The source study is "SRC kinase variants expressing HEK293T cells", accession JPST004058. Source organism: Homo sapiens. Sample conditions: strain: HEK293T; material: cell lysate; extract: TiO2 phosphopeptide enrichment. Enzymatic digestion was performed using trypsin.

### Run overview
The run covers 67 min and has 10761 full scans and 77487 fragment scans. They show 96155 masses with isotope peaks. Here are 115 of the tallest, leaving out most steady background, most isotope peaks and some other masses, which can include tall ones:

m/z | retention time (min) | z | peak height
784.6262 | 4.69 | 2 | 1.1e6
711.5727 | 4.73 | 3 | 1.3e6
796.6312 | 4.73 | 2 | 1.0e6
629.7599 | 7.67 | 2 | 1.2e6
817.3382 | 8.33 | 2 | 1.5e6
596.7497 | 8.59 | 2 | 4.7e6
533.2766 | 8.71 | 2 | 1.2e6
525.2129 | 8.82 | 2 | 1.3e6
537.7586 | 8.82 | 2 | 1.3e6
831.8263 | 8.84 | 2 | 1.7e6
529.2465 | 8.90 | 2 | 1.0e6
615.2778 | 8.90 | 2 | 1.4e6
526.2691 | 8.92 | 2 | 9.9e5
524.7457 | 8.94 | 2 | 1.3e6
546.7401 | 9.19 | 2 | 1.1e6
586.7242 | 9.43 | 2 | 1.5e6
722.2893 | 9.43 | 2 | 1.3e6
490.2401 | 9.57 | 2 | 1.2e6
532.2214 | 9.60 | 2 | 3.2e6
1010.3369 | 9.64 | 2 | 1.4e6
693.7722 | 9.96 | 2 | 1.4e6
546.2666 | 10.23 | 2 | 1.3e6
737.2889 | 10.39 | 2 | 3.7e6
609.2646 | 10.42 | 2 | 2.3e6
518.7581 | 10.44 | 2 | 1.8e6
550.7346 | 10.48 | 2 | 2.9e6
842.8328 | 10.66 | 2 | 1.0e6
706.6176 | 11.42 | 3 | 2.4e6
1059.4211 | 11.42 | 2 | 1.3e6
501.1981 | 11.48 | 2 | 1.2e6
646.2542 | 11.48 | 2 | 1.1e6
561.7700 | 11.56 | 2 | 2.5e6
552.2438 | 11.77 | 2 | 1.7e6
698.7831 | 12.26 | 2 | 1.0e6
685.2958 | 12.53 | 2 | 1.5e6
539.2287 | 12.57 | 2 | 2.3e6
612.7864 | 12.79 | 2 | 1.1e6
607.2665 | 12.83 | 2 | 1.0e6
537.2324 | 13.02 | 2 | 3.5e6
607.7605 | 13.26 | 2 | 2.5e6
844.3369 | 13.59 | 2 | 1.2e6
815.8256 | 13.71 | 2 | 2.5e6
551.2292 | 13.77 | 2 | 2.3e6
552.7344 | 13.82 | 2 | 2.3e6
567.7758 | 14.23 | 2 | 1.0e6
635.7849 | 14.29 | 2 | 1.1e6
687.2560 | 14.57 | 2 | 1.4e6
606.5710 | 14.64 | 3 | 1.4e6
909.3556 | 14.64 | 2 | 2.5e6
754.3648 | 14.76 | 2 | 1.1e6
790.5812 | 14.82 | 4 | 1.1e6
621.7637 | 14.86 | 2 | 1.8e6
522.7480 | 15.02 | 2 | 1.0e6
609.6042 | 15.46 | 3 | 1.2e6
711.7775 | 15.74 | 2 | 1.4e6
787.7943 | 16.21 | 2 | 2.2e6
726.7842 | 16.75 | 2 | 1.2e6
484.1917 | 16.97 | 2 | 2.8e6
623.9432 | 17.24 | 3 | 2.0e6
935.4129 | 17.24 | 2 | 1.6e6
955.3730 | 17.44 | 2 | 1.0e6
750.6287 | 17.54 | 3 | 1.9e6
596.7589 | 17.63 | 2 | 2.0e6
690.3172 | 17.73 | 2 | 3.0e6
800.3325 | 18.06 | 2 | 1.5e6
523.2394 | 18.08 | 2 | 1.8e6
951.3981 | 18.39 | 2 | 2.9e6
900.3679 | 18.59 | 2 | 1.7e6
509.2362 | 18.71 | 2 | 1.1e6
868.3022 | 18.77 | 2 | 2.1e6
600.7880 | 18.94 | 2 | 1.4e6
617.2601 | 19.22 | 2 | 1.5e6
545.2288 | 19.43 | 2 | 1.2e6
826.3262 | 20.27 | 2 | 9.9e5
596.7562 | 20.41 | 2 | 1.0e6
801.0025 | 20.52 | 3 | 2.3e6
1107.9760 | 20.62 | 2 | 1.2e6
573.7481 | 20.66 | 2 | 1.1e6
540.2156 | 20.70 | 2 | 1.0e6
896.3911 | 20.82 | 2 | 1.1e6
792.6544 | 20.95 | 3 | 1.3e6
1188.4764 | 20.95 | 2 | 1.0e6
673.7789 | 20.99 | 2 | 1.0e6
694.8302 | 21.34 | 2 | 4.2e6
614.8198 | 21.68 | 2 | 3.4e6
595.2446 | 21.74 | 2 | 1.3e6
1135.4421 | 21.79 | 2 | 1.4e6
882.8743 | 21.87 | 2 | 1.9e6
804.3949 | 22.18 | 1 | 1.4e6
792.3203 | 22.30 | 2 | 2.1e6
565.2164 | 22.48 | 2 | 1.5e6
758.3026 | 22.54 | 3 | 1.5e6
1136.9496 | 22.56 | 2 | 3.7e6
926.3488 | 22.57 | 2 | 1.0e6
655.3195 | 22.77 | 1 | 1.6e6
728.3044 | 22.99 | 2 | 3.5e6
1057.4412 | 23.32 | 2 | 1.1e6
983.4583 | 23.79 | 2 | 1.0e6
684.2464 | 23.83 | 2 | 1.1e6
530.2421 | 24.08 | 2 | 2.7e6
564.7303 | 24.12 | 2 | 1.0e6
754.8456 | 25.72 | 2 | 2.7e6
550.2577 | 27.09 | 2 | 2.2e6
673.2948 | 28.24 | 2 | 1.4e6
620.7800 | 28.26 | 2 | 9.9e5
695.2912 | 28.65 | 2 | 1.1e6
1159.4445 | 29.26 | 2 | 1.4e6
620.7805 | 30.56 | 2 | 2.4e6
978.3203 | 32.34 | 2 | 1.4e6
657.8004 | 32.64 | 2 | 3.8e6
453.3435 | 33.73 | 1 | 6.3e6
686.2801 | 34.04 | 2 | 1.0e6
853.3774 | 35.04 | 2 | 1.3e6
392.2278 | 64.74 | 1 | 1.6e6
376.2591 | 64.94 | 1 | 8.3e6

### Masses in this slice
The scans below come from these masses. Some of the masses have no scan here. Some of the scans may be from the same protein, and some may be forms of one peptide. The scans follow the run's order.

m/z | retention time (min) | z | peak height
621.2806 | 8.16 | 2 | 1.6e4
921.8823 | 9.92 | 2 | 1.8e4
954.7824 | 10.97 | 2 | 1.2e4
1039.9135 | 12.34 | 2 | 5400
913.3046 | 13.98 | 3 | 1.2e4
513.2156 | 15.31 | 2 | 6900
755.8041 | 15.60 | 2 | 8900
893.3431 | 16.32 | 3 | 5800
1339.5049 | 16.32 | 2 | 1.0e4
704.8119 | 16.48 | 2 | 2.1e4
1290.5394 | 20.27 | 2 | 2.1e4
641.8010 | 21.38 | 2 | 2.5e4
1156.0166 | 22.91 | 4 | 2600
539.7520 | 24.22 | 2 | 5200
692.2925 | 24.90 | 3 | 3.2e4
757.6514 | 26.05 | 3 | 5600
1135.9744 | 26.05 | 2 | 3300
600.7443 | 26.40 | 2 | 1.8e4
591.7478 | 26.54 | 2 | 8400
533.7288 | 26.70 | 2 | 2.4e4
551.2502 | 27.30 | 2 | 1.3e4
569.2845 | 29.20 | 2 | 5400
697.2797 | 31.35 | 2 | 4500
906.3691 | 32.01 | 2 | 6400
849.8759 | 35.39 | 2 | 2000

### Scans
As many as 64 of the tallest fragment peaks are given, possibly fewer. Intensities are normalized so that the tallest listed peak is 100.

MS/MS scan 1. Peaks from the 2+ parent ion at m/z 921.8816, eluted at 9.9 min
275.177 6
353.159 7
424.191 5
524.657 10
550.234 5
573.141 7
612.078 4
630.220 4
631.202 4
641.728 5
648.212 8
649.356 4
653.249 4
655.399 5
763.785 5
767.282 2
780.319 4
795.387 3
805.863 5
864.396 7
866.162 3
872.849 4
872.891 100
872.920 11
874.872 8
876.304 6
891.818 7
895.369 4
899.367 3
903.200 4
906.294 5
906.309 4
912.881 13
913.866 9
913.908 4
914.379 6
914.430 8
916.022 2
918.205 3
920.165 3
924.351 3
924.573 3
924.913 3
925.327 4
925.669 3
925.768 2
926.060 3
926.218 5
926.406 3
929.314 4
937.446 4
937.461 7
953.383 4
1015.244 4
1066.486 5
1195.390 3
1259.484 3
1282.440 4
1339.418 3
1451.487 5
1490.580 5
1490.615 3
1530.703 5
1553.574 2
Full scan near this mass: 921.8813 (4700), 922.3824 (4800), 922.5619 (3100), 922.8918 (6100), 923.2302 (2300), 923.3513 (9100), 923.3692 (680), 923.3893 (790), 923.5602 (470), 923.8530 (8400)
Plausible peptides:
1. HSAGS[Phospho]GAEESNSSSTVQK, 0.85
2. another sequence or form, 0.15
Peak annotations: 275.18 -> y(2) +QK; 649.36 -> y(6); 937.46 -> y(9) +SNS; 1066.49 -> y(10) +E; 1490.62 -> y(14); 353.16 -> b(4); 648.21 -> b(7) +S[Phospho]GA; 906.29 -> b(9) +EE; 550.23 -> b(7)-H3PO4; 895.37 -> b(10)-H3PO4; 1451.49 -> b(15)-H2O; 872.89 -> prec-H3PO4^2; 912.88 -> prec-H2O^2

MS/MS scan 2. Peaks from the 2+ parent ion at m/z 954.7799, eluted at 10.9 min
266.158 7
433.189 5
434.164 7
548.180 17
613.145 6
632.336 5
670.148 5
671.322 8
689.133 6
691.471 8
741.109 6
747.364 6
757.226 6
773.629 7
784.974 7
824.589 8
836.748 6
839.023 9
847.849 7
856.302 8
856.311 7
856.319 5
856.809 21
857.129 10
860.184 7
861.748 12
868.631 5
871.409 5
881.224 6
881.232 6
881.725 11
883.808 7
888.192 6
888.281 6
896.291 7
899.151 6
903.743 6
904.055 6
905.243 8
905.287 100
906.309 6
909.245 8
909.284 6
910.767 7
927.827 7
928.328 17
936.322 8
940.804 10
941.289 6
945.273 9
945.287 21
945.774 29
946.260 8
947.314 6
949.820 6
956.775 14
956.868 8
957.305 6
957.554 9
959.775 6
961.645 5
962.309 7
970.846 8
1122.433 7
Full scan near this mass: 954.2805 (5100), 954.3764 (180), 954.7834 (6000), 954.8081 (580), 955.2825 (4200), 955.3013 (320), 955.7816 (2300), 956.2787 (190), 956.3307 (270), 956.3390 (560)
Plausible peptides: no confident match

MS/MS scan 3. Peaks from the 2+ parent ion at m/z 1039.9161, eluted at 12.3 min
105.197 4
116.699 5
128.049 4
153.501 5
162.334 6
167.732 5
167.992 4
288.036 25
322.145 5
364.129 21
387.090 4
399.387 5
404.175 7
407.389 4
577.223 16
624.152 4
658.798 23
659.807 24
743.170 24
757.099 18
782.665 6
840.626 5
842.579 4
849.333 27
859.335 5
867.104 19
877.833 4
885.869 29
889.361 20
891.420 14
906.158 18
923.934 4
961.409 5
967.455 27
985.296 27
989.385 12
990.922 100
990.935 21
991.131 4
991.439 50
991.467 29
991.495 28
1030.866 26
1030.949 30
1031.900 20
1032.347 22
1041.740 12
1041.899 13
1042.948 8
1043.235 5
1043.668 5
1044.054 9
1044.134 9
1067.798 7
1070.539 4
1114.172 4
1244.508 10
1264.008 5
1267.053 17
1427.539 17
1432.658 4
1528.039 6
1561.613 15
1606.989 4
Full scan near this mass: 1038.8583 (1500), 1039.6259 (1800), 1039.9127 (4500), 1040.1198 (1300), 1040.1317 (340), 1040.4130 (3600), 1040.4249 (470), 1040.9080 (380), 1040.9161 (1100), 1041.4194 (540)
Plausible peptides:
1. S[Phospho]QIRSRT[Phospho]PSASNDDQQE, 0.45
2. S[Phospho]QIRS[Phospho]RTPSASNDDQQE, 0.25
3. SQIRS[Phospho]RT[Phospho]PSASNDDQQE, 0.10
4. another sequence or form, 0.20
The peaks do not settle the modification site.
Peak annotations under the best match: 404.18 -> y(3) +QQE; 1427.54 -> y(12); 989.39 -> b(7); 1244.51 -> b(10) +PSA; 891.42 -> b(7)-H3PO4; 990.92 -> prec-H3PO4^2

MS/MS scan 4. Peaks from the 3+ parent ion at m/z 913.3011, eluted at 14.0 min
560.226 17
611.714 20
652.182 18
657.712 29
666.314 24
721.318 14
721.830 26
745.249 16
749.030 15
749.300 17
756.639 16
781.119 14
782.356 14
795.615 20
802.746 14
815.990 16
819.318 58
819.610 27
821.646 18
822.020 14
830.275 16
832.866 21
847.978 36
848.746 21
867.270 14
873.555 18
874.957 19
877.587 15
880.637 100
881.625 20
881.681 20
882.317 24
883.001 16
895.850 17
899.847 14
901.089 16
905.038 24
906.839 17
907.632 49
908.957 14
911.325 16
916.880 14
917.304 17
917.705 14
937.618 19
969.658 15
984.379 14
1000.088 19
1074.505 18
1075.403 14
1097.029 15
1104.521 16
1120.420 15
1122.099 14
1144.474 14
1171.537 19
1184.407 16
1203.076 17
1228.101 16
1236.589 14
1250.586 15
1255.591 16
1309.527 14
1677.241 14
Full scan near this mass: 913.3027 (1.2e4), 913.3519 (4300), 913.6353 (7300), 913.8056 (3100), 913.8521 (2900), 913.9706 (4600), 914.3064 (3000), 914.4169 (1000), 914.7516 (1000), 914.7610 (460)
Plausible peptides:
1. WKAEGHSDDES[Phospho]DS[Phospho]EGS[Phospho]DSESTSR, 0.10
2. WKAEGHS[Phospho]DDESDS[Phospho]EGS[Phospho]DSESTSR, 0.05
3. WKAEGHS[Phospho]DDES[Phospho]DSEGS[Phospho]DSESTSR, 0.05
4. another sequence or form, 0.80
The peaks do not settle the modification site.
Peak annotations under the best match: 666.31 -> y(6); 802.75 -> b(13)^2; 867.27 -> b(14)^2 +E; 880.64 -> prec-H3PO4^3; 907.63 -> prec-NH3^3

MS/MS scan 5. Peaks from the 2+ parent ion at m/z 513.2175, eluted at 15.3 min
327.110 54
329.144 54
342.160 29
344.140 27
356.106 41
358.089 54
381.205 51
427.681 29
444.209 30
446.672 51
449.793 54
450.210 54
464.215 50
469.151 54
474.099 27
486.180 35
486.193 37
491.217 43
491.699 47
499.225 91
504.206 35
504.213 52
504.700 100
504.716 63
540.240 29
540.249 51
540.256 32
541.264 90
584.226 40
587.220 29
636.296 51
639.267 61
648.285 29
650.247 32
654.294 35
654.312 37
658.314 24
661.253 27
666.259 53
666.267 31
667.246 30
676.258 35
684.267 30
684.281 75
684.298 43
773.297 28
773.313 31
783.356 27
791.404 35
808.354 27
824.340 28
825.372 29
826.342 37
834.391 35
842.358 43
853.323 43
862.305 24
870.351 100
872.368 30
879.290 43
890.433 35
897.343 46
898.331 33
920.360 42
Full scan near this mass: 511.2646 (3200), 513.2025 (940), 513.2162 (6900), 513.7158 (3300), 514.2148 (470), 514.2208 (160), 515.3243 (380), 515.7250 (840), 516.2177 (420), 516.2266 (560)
Plausible peptides:
1. KY[Phospho]NPTWH, 0.98
Peak annotations: 342.16 -> y(2) +WH; 540.26 -> y(4) +PT; 654.29 -> y(5) +N; 897.34 -> y(6) +Y[Phospho]; 486.18 -> b(3) +KY[Phospho]N; 684.28 -> b(5) +PT; 870.35 -> b(6) +W; 636.30 -> y(5)-H2O; 469.15 -> b(3)-NH3; 666.27 -> b(5)-H2O; 667.25 -> b(5)-NH3; 853.32 -> b(6)-NH3; 344.14 -> a(2); 504.21 -> prec-H2O^2; 504.70 -> prec-NH3^2; 504.72 -> prec-H2O^2 M+1

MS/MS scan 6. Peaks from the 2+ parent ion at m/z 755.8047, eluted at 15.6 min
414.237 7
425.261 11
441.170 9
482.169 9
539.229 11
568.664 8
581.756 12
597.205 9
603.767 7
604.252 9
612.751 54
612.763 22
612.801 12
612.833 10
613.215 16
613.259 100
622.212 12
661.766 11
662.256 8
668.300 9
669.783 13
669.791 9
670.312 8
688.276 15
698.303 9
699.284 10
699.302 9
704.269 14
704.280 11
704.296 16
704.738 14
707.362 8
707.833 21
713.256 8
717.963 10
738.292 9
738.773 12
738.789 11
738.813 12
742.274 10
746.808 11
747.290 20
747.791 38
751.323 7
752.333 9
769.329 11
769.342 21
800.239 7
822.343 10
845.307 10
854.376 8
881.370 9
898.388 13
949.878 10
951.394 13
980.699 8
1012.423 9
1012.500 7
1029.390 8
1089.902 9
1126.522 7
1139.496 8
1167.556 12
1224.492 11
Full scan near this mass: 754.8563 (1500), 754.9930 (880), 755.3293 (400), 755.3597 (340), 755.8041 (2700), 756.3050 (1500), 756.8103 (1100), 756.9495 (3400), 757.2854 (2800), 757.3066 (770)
Plausible peptides:
1. DGNPDNETY[Phospho]LHR, 0.99
Peak annotations: 425.26 -> y(3) +LHR; 668.30 -> y(4) +Y[Phospho]; 769.34 -> y(5) +T; 898.39 -> y(6) +E; 1012.42 -> y(7) +N; 1224.49 -> y(9) +PD; 612.75 -> y(9)^2; 669.78 -> y(10)^2 +N; 613.22 -> b(6); 742.27 -> b(7) +E; 751.32 -> y(5)-H2O; 881.37 -> y(6)-NH3; 604.25 -> y(9)-NH3^2; 746.81 -> prec-H2O^2; 747.29 -> prec-NH3^2; 441.17 -> NPDN internal

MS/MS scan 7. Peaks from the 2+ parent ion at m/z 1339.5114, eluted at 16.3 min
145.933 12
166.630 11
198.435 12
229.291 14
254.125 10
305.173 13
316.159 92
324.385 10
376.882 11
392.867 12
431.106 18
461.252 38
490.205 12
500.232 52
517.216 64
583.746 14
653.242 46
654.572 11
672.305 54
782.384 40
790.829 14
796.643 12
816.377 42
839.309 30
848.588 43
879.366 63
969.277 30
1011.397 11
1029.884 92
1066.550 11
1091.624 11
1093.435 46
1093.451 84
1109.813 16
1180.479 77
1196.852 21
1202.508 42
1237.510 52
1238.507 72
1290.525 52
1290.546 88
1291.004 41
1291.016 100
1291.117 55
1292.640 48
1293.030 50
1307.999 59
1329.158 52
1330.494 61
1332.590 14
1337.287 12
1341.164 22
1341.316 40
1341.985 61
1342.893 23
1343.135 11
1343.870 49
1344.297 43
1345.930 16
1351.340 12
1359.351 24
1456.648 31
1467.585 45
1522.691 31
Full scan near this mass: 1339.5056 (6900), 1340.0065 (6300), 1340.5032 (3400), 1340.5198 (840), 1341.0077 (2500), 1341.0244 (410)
Plausible peptides:
1. LQEEGGGS[Phospho]DEEETGSPSEDGM[Oxidation]QSAR, 0.85
2. another sequence or form, 0.15
Peak annotations: 461.25 -> y(4); 1093.45 -> y(10); 1180.48 -> y(11) +S; 1237.51 -> y(12) +G; 1467.59 -> y(14) +ET; 500.23 -> b(4); 316.16 -> y(3)-NH3; 1290.53 -> prec-H3PO4^2; 1330.49 -> prec-H2O^2; 1238.51 -> y(12) M+1; 1291.02 -> prec-H3PO4^2 M+1

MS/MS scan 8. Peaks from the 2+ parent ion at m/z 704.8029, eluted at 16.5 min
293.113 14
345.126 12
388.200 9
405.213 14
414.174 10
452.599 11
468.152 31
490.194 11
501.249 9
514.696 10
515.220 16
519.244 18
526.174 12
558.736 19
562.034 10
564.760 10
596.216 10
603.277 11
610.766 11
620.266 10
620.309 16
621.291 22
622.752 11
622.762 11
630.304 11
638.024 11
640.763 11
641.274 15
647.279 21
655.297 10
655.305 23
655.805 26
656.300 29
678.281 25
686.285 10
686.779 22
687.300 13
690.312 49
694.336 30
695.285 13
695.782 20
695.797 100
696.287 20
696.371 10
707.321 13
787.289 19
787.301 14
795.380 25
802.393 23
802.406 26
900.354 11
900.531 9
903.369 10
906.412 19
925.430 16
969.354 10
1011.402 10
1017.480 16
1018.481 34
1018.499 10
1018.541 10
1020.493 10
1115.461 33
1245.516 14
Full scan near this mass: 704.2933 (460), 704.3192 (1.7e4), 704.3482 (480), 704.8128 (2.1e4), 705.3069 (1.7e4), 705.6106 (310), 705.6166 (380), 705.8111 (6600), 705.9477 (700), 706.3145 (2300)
Plausible peptides:
1. QLY[Phospho]ETTDTTTR, 0.90
Peak annotations: 694.34 -> y(6); 795.38 -> y(7) +T; 640.76 -> y(10)^2 +LY[Phospho]E; 906.41 -> y(8)-H2O; 468.15 -> b(3)-NH3; 596.22 -> b(4)-H2O; 655.81 -> prec-H3PO4^2; 695.80 -> prec-H2O^2; 696.29 -> prec-NH3^2; 656.30 -> prec-H3PO4^2 M+1

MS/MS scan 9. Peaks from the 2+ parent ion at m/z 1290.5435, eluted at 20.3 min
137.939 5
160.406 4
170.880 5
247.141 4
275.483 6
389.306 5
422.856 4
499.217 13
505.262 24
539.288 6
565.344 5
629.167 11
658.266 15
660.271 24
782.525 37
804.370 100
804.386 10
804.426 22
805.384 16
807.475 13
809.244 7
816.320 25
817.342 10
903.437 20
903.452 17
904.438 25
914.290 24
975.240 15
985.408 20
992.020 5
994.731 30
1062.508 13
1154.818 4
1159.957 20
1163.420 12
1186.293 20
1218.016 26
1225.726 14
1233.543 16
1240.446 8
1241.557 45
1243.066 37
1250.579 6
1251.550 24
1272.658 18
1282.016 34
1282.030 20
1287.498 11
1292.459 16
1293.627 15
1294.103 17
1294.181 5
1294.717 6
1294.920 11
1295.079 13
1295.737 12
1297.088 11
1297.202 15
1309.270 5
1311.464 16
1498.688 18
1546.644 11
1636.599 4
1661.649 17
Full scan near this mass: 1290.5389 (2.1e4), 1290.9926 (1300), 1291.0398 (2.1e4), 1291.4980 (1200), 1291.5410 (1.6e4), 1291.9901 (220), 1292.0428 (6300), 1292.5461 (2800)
Plausible peptides:
1. QENS[Phospho]SNSSPAPEPNSAVPSDGTEAK, 0.20
2. QENSS[Phospho]NSSPAPEPNSAVPSDGTEAK, 0.15
3. QENSSNS[Phospho]SPAPEPNSAVPSDGTEAK, 0.15
4. QENSSNSS[Phospho]PAPEPNSAVPSDGTEAK, 0.05
5. another sequence or form, 0.45
The peaks do not settle the modification site.
Peak annotations under the best match: 505.26 -> y(5); 804.37 -> y(8) +PSD; 903.44 -> y(9) +V; 1498.69 -> y(15); 914.29 -> b(8); 1218.02 -> y(24)-NH3^2; 809.24 -> b(7)-H2O; 816.32 -> b(8)-H3PO4; 1241.56 -> prec-H3PO4^2; 1282.03 -> prec-NH3^2

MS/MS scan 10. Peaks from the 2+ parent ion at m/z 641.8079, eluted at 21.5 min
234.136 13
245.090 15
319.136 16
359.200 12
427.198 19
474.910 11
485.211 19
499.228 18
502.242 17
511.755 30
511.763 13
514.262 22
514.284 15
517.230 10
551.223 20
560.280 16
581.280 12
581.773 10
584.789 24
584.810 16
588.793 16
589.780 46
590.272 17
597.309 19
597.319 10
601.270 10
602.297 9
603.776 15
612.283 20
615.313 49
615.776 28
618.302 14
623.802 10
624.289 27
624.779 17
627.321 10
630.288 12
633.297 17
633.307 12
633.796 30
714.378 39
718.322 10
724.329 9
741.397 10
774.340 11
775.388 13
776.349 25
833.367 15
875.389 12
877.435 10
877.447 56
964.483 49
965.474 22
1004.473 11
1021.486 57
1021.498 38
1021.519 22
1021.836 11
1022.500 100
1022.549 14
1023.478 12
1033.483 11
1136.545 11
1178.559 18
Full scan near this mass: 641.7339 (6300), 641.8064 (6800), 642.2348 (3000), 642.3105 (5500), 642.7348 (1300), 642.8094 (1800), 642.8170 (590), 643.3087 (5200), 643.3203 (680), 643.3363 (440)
Plausible peptides:
1. NFGSYVTHETK, 0.99
Peak annotations: 514.26 -> y(4); 615.31 -> y(5) +T; 714.38 -> y(6) +V; 877.45 -> y(7) +Y; 964.48 -> y(8) +S; 1021.50 -> y(9) +G; 584.79 -> y(10)^2 +F; 319.14 -> b(3) +NFG; 597.31 -> y(5)-H2O; 1004.47 -> y(9)-NH3; 502.24 -> y(9)-H2O^2; 245.09 -> b(2)-NH3; 551.22 -> b(5)-H2O; 633.30 -> prec-NH3^2

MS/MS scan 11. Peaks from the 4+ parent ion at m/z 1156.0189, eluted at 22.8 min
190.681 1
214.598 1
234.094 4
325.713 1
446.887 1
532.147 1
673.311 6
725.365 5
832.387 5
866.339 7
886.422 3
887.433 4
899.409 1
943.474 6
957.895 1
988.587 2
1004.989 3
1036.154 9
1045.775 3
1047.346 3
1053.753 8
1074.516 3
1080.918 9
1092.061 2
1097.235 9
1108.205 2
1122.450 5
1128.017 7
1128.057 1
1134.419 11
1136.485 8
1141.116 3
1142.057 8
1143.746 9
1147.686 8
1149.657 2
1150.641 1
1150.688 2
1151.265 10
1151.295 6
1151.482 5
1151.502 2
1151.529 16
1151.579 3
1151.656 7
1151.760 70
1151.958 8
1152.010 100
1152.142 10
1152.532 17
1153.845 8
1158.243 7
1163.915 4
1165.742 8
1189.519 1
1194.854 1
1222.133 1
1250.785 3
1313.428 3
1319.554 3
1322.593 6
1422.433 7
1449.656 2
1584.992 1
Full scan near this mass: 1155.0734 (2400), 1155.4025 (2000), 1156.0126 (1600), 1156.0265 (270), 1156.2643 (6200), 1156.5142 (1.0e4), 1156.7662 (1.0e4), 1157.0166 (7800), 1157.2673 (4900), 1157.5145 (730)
Plausible peptides: no peptide assigned

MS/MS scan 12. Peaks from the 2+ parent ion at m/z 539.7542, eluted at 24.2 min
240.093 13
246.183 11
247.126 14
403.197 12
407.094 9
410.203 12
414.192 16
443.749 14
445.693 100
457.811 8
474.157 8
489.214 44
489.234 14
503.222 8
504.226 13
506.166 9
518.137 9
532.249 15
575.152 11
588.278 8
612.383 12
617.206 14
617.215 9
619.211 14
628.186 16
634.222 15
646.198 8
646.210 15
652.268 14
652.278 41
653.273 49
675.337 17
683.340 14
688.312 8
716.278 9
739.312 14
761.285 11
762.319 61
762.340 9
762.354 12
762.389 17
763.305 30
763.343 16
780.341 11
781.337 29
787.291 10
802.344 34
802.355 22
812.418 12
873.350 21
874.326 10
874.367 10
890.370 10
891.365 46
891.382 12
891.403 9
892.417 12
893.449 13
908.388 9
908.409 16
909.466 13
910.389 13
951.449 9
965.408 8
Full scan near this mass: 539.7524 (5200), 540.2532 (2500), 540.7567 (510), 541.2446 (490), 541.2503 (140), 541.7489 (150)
Plausible peptides:
1. IYNANY[Phospho]LK, 0.90
Peak annotations: 503.22 -> y(3) +Y[Phospho]LK; 688.31 -> y(5) +AN; 802.36 -> y(6) +N; 965.41 -> y(7) +Y

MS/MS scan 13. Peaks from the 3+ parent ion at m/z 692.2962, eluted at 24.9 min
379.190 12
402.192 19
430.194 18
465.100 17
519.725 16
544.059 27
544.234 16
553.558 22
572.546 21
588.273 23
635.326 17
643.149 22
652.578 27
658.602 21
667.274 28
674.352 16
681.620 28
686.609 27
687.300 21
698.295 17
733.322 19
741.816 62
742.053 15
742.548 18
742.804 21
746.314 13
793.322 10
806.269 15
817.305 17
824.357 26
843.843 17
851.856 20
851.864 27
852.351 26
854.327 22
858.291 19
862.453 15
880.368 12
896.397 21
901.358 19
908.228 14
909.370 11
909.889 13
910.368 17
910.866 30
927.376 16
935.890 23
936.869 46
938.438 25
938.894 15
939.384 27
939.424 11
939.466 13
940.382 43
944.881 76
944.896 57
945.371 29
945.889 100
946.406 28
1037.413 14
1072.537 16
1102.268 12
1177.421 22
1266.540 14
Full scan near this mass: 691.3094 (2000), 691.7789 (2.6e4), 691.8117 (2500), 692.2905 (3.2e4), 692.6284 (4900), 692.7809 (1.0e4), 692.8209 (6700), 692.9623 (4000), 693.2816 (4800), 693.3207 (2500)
Plausible peptides:
1. SVADGYSENNVFY[Phospho]GHHAK, 0.99
Peak annotations: 939.38 -> y(7); 519.73 -> y(8)^2 +V; 1266.54 -> y(10) +NN; 698.30 -> y(11)^2 +E; 741.82 -> y(12)^2 +S; 851.86 -> y(14)^2 +GY; 909.37 -> y(15)^2 +D; 944.88 -> y(16)^2 +A; 430.19 -> b(5); 1037.41 -> b(10); 935.89 -> y(16)-H2O^2; 686.61 -> prec-NH3^3; 852.35 -> y(14)^2 M+1

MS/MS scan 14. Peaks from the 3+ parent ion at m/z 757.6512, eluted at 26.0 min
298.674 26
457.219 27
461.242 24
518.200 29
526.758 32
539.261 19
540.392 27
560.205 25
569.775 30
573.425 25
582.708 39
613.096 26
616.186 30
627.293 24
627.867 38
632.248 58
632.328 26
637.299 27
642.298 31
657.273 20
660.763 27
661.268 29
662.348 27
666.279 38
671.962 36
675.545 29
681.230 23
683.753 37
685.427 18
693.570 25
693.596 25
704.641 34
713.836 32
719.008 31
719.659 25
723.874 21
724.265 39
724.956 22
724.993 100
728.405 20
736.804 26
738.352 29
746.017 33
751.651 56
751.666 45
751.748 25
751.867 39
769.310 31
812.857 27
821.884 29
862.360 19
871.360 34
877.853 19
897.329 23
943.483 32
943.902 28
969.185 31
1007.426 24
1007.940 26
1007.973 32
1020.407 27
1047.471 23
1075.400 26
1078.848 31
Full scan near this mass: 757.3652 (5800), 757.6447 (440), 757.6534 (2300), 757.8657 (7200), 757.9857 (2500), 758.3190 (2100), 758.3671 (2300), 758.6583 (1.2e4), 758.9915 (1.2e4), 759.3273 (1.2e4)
Plausible peptides:
1. C[Carbamidomethyl]PQDQS[Phospho]PDRVGTEMEQVSK, 0.85
2. another sequence or form, 0.15
Peak annotations: 632.33 -> y(11)^2; 738.35 -> y(13)^2 +PD; 1007.43 -> y(17)^2; 671.96 -> y(17)^3; 582.71 -> b(9)^2; 632.25 -> b(10)^2 +V; 660.76 -> b(11)^2 +G; 812.86 -> y(14)-H2O^2; 897.33 -> b(15)-NH3^2; 724.99 -> prec-H3PO4^3; 751.65 -> prec-H2O^3; 661.27 -> b(11)^2 M+1

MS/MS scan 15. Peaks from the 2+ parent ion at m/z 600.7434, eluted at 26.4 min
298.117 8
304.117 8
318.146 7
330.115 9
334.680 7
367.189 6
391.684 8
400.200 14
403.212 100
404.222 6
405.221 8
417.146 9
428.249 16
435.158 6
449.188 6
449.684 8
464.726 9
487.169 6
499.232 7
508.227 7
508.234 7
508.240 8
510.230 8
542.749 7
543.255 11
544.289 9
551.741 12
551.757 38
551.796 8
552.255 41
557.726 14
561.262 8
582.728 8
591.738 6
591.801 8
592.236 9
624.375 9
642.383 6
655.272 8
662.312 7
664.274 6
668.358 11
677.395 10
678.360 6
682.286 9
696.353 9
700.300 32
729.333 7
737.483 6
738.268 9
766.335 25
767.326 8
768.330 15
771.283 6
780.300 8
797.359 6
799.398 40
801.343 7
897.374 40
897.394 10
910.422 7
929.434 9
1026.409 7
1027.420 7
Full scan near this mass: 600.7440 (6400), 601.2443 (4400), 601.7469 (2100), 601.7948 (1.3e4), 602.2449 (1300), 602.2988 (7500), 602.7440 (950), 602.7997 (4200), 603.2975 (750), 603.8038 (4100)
Plausible peptides:
1. SSEMS[Phospho]PVPMR, 0.99
Peak annotations: 403.21 -> y(3) +PMR; 766.34 -> y(6) +S[Phospho]PV; 897.37 -> y(7) +M; 449.19 -> y(7)^2; 1026.41 -> y(8) +E; 304.12 -> b(3) +SSE; 435.16 -> b(4) +M; 668.36 -> y(6)-H3PO4; 334.68 -> y(6)-H3PO4^2; 799.40 -> y(7)-H3PO4; 400.20 -> y(7)-H3PO4^2; 464.73 -> y(8)-H3PO4^2; 508.24 -> y(9)-H3PO4^2; 417.15 -> b(4)-H2O; 700.30 -> b(7)-H3PO4; 797.36 -> b(8)-H3PO4; 551.76 -> prec-H3PO4^2; 591.74 -> prec-H2O^2; 592.24 -> prec-NH3^2; 552.26 -> prec-H3PO4^2 M+1; 1027.42 -> y(8) M+1

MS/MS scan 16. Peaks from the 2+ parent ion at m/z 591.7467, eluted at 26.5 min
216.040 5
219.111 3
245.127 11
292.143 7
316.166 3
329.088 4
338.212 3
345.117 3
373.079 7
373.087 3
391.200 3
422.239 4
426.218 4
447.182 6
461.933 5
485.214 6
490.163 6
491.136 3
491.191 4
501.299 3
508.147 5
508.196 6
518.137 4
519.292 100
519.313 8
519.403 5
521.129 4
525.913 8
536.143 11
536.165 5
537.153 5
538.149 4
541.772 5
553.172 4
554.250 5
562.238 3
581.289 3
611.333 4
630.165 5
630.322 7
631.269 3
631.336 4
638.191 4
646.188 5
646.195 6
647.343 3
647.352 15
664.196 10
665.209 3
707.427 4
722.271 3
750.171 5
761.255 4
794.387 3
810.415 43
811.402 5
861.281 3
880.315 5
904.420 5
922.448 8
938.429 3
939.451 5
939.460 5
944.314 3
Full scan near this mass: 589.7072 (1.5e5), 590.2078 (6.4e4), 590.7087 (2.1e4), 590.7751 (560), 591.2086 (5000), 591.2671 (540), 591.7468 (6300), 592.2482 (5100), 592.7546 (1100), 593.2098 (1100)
Plausible peptides:
1. Y[Phospho]EYQPFAGK, 0.99
Peak annotations: 422.24 -> y(4); 519.29 -> y(5) +P; 647.35 -> y(6) +Q; 810.42 -> y(7) +Y; 939.46 -> y(8) +E; 373.08 -> b(2) +Y[Phospho]E; 536.14 -> b(3) +Y; 664.20 -> b(4) +Q; 761.26 -> b(5) +P; 630.32 -> y(6)-NH3; 518.14 -> b(3)-H2O; 646.19 -> b(4)-H2O; 216.04 -> a(1); 508.15 -> a(3); 219.11 -> FA internal; 245.13 -> PF internal; 316.17 -> PFA internal

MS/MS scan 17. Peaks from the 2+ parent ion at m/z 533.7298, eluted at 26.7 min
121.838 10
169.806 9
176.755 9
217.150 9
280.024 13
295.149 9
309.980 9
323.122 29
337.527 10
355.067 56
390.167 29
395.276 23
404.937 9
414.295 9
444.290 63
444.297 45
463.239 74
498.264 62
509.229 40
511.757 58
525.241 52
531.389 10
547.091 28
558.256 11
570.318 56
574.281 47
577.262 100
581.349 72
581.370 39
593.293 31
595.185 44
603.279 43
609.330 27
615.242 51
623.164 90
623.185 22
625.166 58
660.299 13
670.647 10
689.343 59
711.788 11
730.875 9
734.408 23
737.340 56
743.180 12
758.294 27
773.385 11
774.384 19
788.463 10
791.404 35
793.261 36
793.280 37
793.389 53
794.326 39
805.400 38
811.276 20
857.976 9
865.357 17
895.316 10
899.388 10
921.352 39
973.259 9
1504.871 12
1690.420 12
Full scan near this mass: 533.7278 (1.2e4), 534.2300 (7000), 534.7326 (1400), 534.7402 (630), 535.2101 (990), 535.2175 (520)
Plausible peptides:
1. [Gln->pyro-Glu]-QY[Phospho]MHGIVR, 0.98
Peak annotations: 444.29 -> y(4); 581.35 -> y(5) +H; 355.07 -> b(2) +[Gln->pyro-Glu]-QY[Phospho]; 623.16 -> b(4) +MH

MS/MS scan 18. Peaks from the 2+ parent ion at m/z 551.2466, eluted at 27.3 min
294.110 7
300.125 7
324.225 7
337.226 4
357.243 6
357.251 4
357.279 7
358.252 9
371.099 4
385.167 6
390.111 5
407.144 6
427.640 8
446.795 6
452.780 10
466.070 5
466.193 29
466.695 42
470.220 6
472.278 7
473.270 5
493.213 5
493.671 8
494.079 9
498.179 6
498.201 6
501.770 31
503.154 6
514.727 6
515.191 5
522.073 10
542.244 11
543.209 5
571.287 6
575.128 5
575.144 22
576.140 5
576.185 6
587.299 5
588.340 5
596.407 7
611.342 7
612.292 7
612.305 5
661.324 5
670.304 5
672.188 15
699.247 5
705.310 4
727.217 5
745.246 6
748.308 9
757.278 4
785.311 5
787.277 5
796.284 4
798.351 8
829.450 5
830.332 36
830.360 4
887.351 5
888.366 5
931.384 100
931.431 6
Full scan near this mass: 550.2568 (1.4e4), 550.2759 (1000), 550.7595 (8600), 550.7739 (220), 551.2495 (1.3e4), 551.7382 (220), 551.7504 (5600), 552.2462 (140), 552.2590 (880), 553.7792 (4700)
Plausible peptides:
1. GITY[Phospho]DDPIK, 0.99
Peak annotations: 357.25 -> y(3) +PIK; 472.28 -> y(4) +D; 587.30 -> y(5) +D; 830.33 -> y(6) +Y[Phospho]; 931.38 -> y(7) +T; 466.19 -> y(7)^2; 515.19 -> b(4); 745.25 -> b(6) +DD; 542.24 -> prec-H2O^2

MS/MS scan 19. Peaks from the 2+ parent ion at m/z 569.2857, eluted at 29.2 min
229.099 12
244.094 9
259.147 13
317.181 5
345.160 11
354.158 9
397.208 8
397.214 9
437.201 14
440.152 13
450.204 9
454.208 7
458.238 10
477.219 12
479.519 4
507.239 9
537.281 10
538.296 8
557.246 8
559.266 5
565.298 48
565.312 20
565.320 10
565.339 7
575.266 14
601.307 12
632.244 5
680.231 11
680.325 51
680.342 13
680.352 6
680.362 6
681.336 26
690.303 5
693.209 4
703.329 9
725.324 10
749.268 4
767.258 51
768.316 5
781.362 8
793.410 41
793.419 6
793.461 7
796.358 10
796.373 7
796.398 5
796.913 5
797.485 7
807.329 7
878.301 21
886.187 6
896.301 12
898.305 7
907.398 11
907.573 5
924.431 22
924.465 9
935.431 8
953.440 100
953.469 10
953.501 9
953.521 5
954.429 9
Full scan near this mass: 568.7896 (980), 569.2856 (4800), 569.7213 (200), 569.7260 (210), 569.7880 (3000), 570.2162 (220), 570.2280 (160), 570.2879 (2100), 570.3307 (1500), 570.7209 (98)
Plausible peptides:
1. AIC[Carbamidomethyl]IDPAYSK, 0.99
Peak annotations: 397.21 -> y(3) +YSK; 565.30 -> y(5) +PA; 680.33 -> y(6) +D; 793.41 -> y(7) +I; 953.44 -> y(8) +C[Carbamidomethyl]; 477.22 -> y(8)^2; 345.16 -> b(3) +AIC[Carbamidomethyl]; 935.43 -> y(8)-H2O

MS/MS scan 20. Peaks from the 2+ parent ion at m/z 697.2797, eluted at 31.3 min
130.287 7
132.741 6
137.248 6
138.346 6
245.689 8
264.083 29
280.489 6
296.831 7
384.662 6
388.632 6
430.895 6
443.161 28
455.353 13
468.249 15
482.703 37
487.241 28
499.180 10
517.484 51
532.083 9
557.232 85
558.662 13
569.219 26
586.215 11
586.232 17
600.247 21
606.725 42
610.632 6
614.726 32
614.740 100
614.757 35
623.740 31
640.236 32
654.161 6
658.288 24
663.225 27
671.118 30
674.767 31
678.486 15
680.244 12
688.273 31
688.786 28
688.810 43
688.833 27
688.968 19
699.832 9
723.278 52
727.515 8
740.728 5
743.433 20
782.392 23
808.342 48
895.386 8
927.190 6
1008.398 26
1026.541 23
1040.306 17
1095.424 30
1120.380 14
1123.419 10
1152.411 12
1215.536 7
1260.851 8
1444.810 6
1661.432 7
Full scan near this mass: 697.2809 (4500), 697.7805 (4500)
Plausible peptides:
1. KDY[Phospho]LAHSSMDF, 0.99
Peak annotations: 499.18 -> y(4); 586.22 -> y(5) +S; 723.28 -> y(6) +H; 600.25 -> b(4); 808.34 -> b(6) +AH; 895.39 -> b(7) +S; 557.23 -> b(9)^2 +SM; 614.74 -> b(10)^2 +D; 482.70 -> b(8)-H2O^2; 1095.42 -> b(9)-H2O; 688.27 -> prec-H2O^2

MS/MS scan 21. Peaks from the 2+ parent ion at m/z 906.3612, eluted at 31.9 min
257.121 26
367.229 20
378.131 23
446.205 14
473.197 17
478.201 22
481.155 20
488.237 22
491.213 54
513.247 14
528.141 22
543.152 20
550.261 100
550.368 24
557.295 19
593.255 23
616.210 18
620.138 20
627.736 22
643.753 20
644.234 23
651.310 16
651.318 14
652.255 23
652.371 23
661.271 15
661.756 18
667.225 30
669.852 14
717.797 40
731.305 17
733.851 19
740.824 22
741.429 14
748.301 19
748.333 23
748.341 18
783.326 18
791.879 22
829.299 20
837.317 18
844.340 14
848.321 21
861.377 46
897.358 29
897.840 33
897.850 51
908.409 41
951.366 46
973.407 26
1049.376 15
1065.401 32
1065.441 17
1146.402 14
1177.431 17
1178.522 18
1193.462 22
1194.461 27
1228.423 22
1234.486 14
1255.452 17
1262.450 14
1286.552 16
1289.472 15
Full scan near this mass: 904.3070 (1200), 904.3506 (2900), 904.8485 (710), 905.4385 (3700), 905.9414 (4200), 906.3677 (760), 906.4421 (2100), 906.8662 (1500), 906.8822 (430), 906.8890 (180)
Plausible peptides:
1. DDFLQQNGY[Phospho]TPYDR, 0.85
2. another sequence or form, 0.15
Peak annotations: 550.26 -> y(4); 651.31 -> y(5) +T; 951.37 -> y(7) +GY[Phospho]; 1065.40 -> y(8) +N; 1193.46 -> y(9) +Q; 661.27 -> y(10)^2 +Q; 717.80 -> y(11)^2 +L; 378.13 -> b(3) +DDF; 491.21 -> b(4) +L; 861.38 -> b(7) +QQN; 1262.45 -> b(10) +GY[Phospho]T; 652.26 -> y(10)-H2O^2; 473.20 -> b(4)-H2O; 844.34 -> b(7)-NH3; 897.36 -> prec-H2O^2; 897.85 -> prec-NH3^2; 1194.46 -> y(9) M+1

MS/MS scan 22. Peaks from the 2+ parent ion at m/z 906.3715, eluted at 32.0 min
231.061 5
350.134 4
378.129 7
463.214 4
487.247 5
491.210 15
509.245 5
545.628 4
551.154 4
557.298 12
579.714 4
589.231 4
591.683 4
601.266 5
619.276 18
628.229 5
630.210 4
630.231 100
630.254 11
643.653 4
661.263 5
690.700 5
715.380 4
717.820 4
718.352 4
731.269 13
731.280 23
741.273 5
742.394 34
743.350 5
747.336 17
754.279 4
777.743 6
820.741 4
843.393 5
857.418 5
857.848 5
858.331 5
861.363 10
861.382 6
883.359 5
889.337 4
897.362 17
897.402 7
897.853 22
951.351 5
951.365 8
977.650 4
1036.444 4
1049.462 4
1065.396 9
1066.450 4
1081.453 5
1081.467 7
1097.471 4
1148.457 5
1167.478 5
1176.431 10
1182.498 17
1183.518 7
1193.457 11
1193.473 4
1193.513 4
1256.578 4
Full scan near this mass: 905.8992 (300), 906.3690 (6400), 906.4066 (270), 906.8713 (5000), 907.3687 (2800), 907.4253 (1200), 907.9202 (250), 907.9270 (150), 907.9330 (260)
Same precursor as scan 21 and at about the same time. A modification may sit on another residue here, which would move the fragments between the two sites. Shared peaks include scan 21's b(3), b(4), b(7), y(7), y(8), y(9) and y(10)^2.
Plausible peptides:
1. DDFLQQNGYTPY[Phospho]DR, 0.99
Peak annotations: 630.23 -> y(4); 731.28 -> y(5) +T; 951.37 -> y(7) +GY; 1065.40 -> y(8) +N; 1193.46 -> y(9) +Q; 661.26 -> y(10)^2 +Q; 717.82 -> y(11)^2 +L; 231.06 -> b(2) +DD; 378.13 -> b(3) +F; 491.21 -> b(4) +L; 619.28 -> b(5) +Q; 747.34 -> b(6) +Q; 861.38 -> b(7) +N; 1081.45 -> b(9) +GY; 1182.50 -> b(10) +T; 1176.43 -> y(9)-NH3; 601.27 -> b(5)-H2O; 350.13 -> a(3); 897.36 -> prec-H2O^2; 897.85 -> prec-NH3^2

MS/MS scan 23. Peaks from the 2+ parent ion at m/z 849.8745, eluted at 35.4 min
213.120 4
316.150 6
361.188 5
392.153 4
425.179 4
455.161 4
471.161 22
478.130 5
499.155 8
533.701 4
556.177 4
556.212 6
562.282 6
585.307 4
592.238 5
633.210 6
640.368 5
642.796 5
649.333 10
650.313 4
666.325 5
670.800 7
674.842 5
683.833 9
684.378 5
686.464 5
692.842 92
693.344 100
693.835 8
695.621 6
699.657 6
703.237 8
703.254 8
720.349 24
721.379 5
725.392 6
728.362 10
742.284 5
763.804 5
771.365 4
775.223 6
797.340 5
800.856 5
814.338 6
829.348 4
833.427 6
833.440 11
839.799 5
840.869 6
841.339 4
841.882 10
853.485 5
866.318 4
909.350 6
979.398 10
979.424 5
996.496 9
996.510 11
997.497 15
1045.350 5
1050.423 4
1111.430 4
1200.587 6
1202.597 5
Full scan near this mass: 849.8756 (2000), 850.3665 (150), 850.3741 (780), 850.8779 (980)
Plausible peptides:
1. Y[Phospho]APSGFYIASGDVSGK, 0.99
Peak annotations: 562.28 -> y(6); 720.35 -> y(8) +AS; 833.44 -> y(9) +I; 996.50 -> y(10) +Y; 1200.59 -> y(12) +GF; 692.84 -> y(14)^2 +PS; 728.36 -> y(15)^2 +A; 499.16 -> b(4); 556.18 -> b(5) +G; 703.25 -> b(6) +F; 866.32 -> b(7) +Y; 979.40 -> b(8) +I; 1050.42 -> b(9) +A; 683.83 -> y(14)-H2O^2; 471.16 -> a(4); 840.87 -> prec-H2O^2; 693.34 -> y(14)^2 M+1

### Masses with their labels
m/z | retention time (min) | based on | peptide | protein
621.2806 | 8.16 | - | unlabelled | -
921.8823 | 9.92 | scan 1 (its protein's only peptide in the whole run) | HSAGS[Phospho]GAEESNSSSTVQK | C1orf174 (rests on one peptide)
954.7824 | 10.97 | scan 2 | unlabelled | -
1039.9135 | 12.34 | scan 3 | S[Phospho]QIRSRT[Phospho]PSASNDDQQE (only a guess) | SGTA, if the peptide is right
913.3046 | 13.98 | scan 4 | WKAEGHSDDES[Phospho]DS[Phospho]EGS[Phospho]DSESTSR (only a guess) | STK26, if the peptide is right
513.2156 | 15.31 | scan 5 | KY[Phospho]NPTWH | DYNLL1 (or a close relative)
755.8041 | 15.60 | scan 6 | DGNPDNETY[Phospho]LHR | DDX19A (or a close relative)
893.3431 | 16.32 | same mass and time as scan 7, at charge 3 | LQEEGGGS[Phospho]DEEETGSPSEDGM[Oxidation]QSAR | PWP1
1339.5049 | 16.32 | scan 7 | LQEEGGGS[Phospho]DEEETGSPSEDGM[Oxidation]QSAR | PWP1
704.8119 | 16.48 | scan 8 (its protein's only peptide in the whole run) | QLY[Phospho]ETTDTTTR | XPO7 (rests on one peptide)
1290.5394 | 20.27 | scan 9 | QENS[Phospho]SNSSPAPEPNSAVPSDGTEAK (only a guess) | BCL7A, if the peptide is right
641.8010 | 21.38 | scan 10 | NFGSYVTHETK | DYNLL1 (or a close relative)
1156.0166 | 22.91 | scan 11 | unlabelled | -
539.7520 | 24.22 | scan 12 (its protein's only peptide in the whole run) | IYNANY[Phospho]LK | FAM216A (rests on one peptide)
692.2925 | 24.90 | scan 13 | SVADGYSENNVFY[Phospho]GHHAK | WDR1
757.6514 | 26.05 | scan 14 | C[Carbamidomethyl]PQDQS[Phospho]PDRVGTEMEQVSK | GZF1
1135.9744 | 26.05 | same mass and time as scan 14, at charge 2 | C[Carbamidomethyl]PQDQS[Phospho]PDRVGTEMEQVSK | GZF1
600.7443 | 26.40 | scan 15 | SSEMS[Phospho]PVPMR | RAPGEF6
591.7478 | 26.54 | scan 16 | Y[Phospho]EYQPFAGK | WDR1
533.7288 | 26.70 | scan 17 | [Gln->pyro-Glu]-QY[Phospho]MHGIVR | RAPGEF6
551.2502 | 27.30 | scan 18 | GITY[Phospho]DDPIK | DDX41
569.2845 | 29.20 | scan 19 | AIC[Carbamidomethyl]IDPAYSK | SGTA
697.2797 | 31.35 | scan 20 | KDY[Phospho]LAHSSMDF | DDX41
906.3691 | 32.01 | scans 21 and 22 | DDFLQQNGYTPY[Phospho]DR | ATP6V1A
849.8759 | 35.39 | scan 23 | Y[Phospho]APSGFYIASGDVSGK | WDR1

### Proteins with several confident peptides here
- Scans 5 and 10: 2 peptides of Dynein light chain 1, cytoplasmic (DYNLL1, P63167). These scans cover residues 49-55 and 61-71 of its 89 residues. Each could also come from a close relative.
- Scans 13, 16 and 23: 3 peptides of WD repeat-containing protein 1 (WDR1, O75083). These scans cover residues 66-81, 96-104 and 517-534 of its 606 residues.
- Scans 15 and 17: 2 peptides of Rap guanine nucleotide exchange factor 6 (RAPGEF6, Q8TEU7). These scans cover residues 353-360 and 1153-1162 of its 1601 residues.
- Scans 18 and 20: 2 peptides of Probable ATP-dependent RNA helicase DDX41 (DDX41, Q9UJV9). These scans cover residues 135-143 and 612-622 of its 622 residues.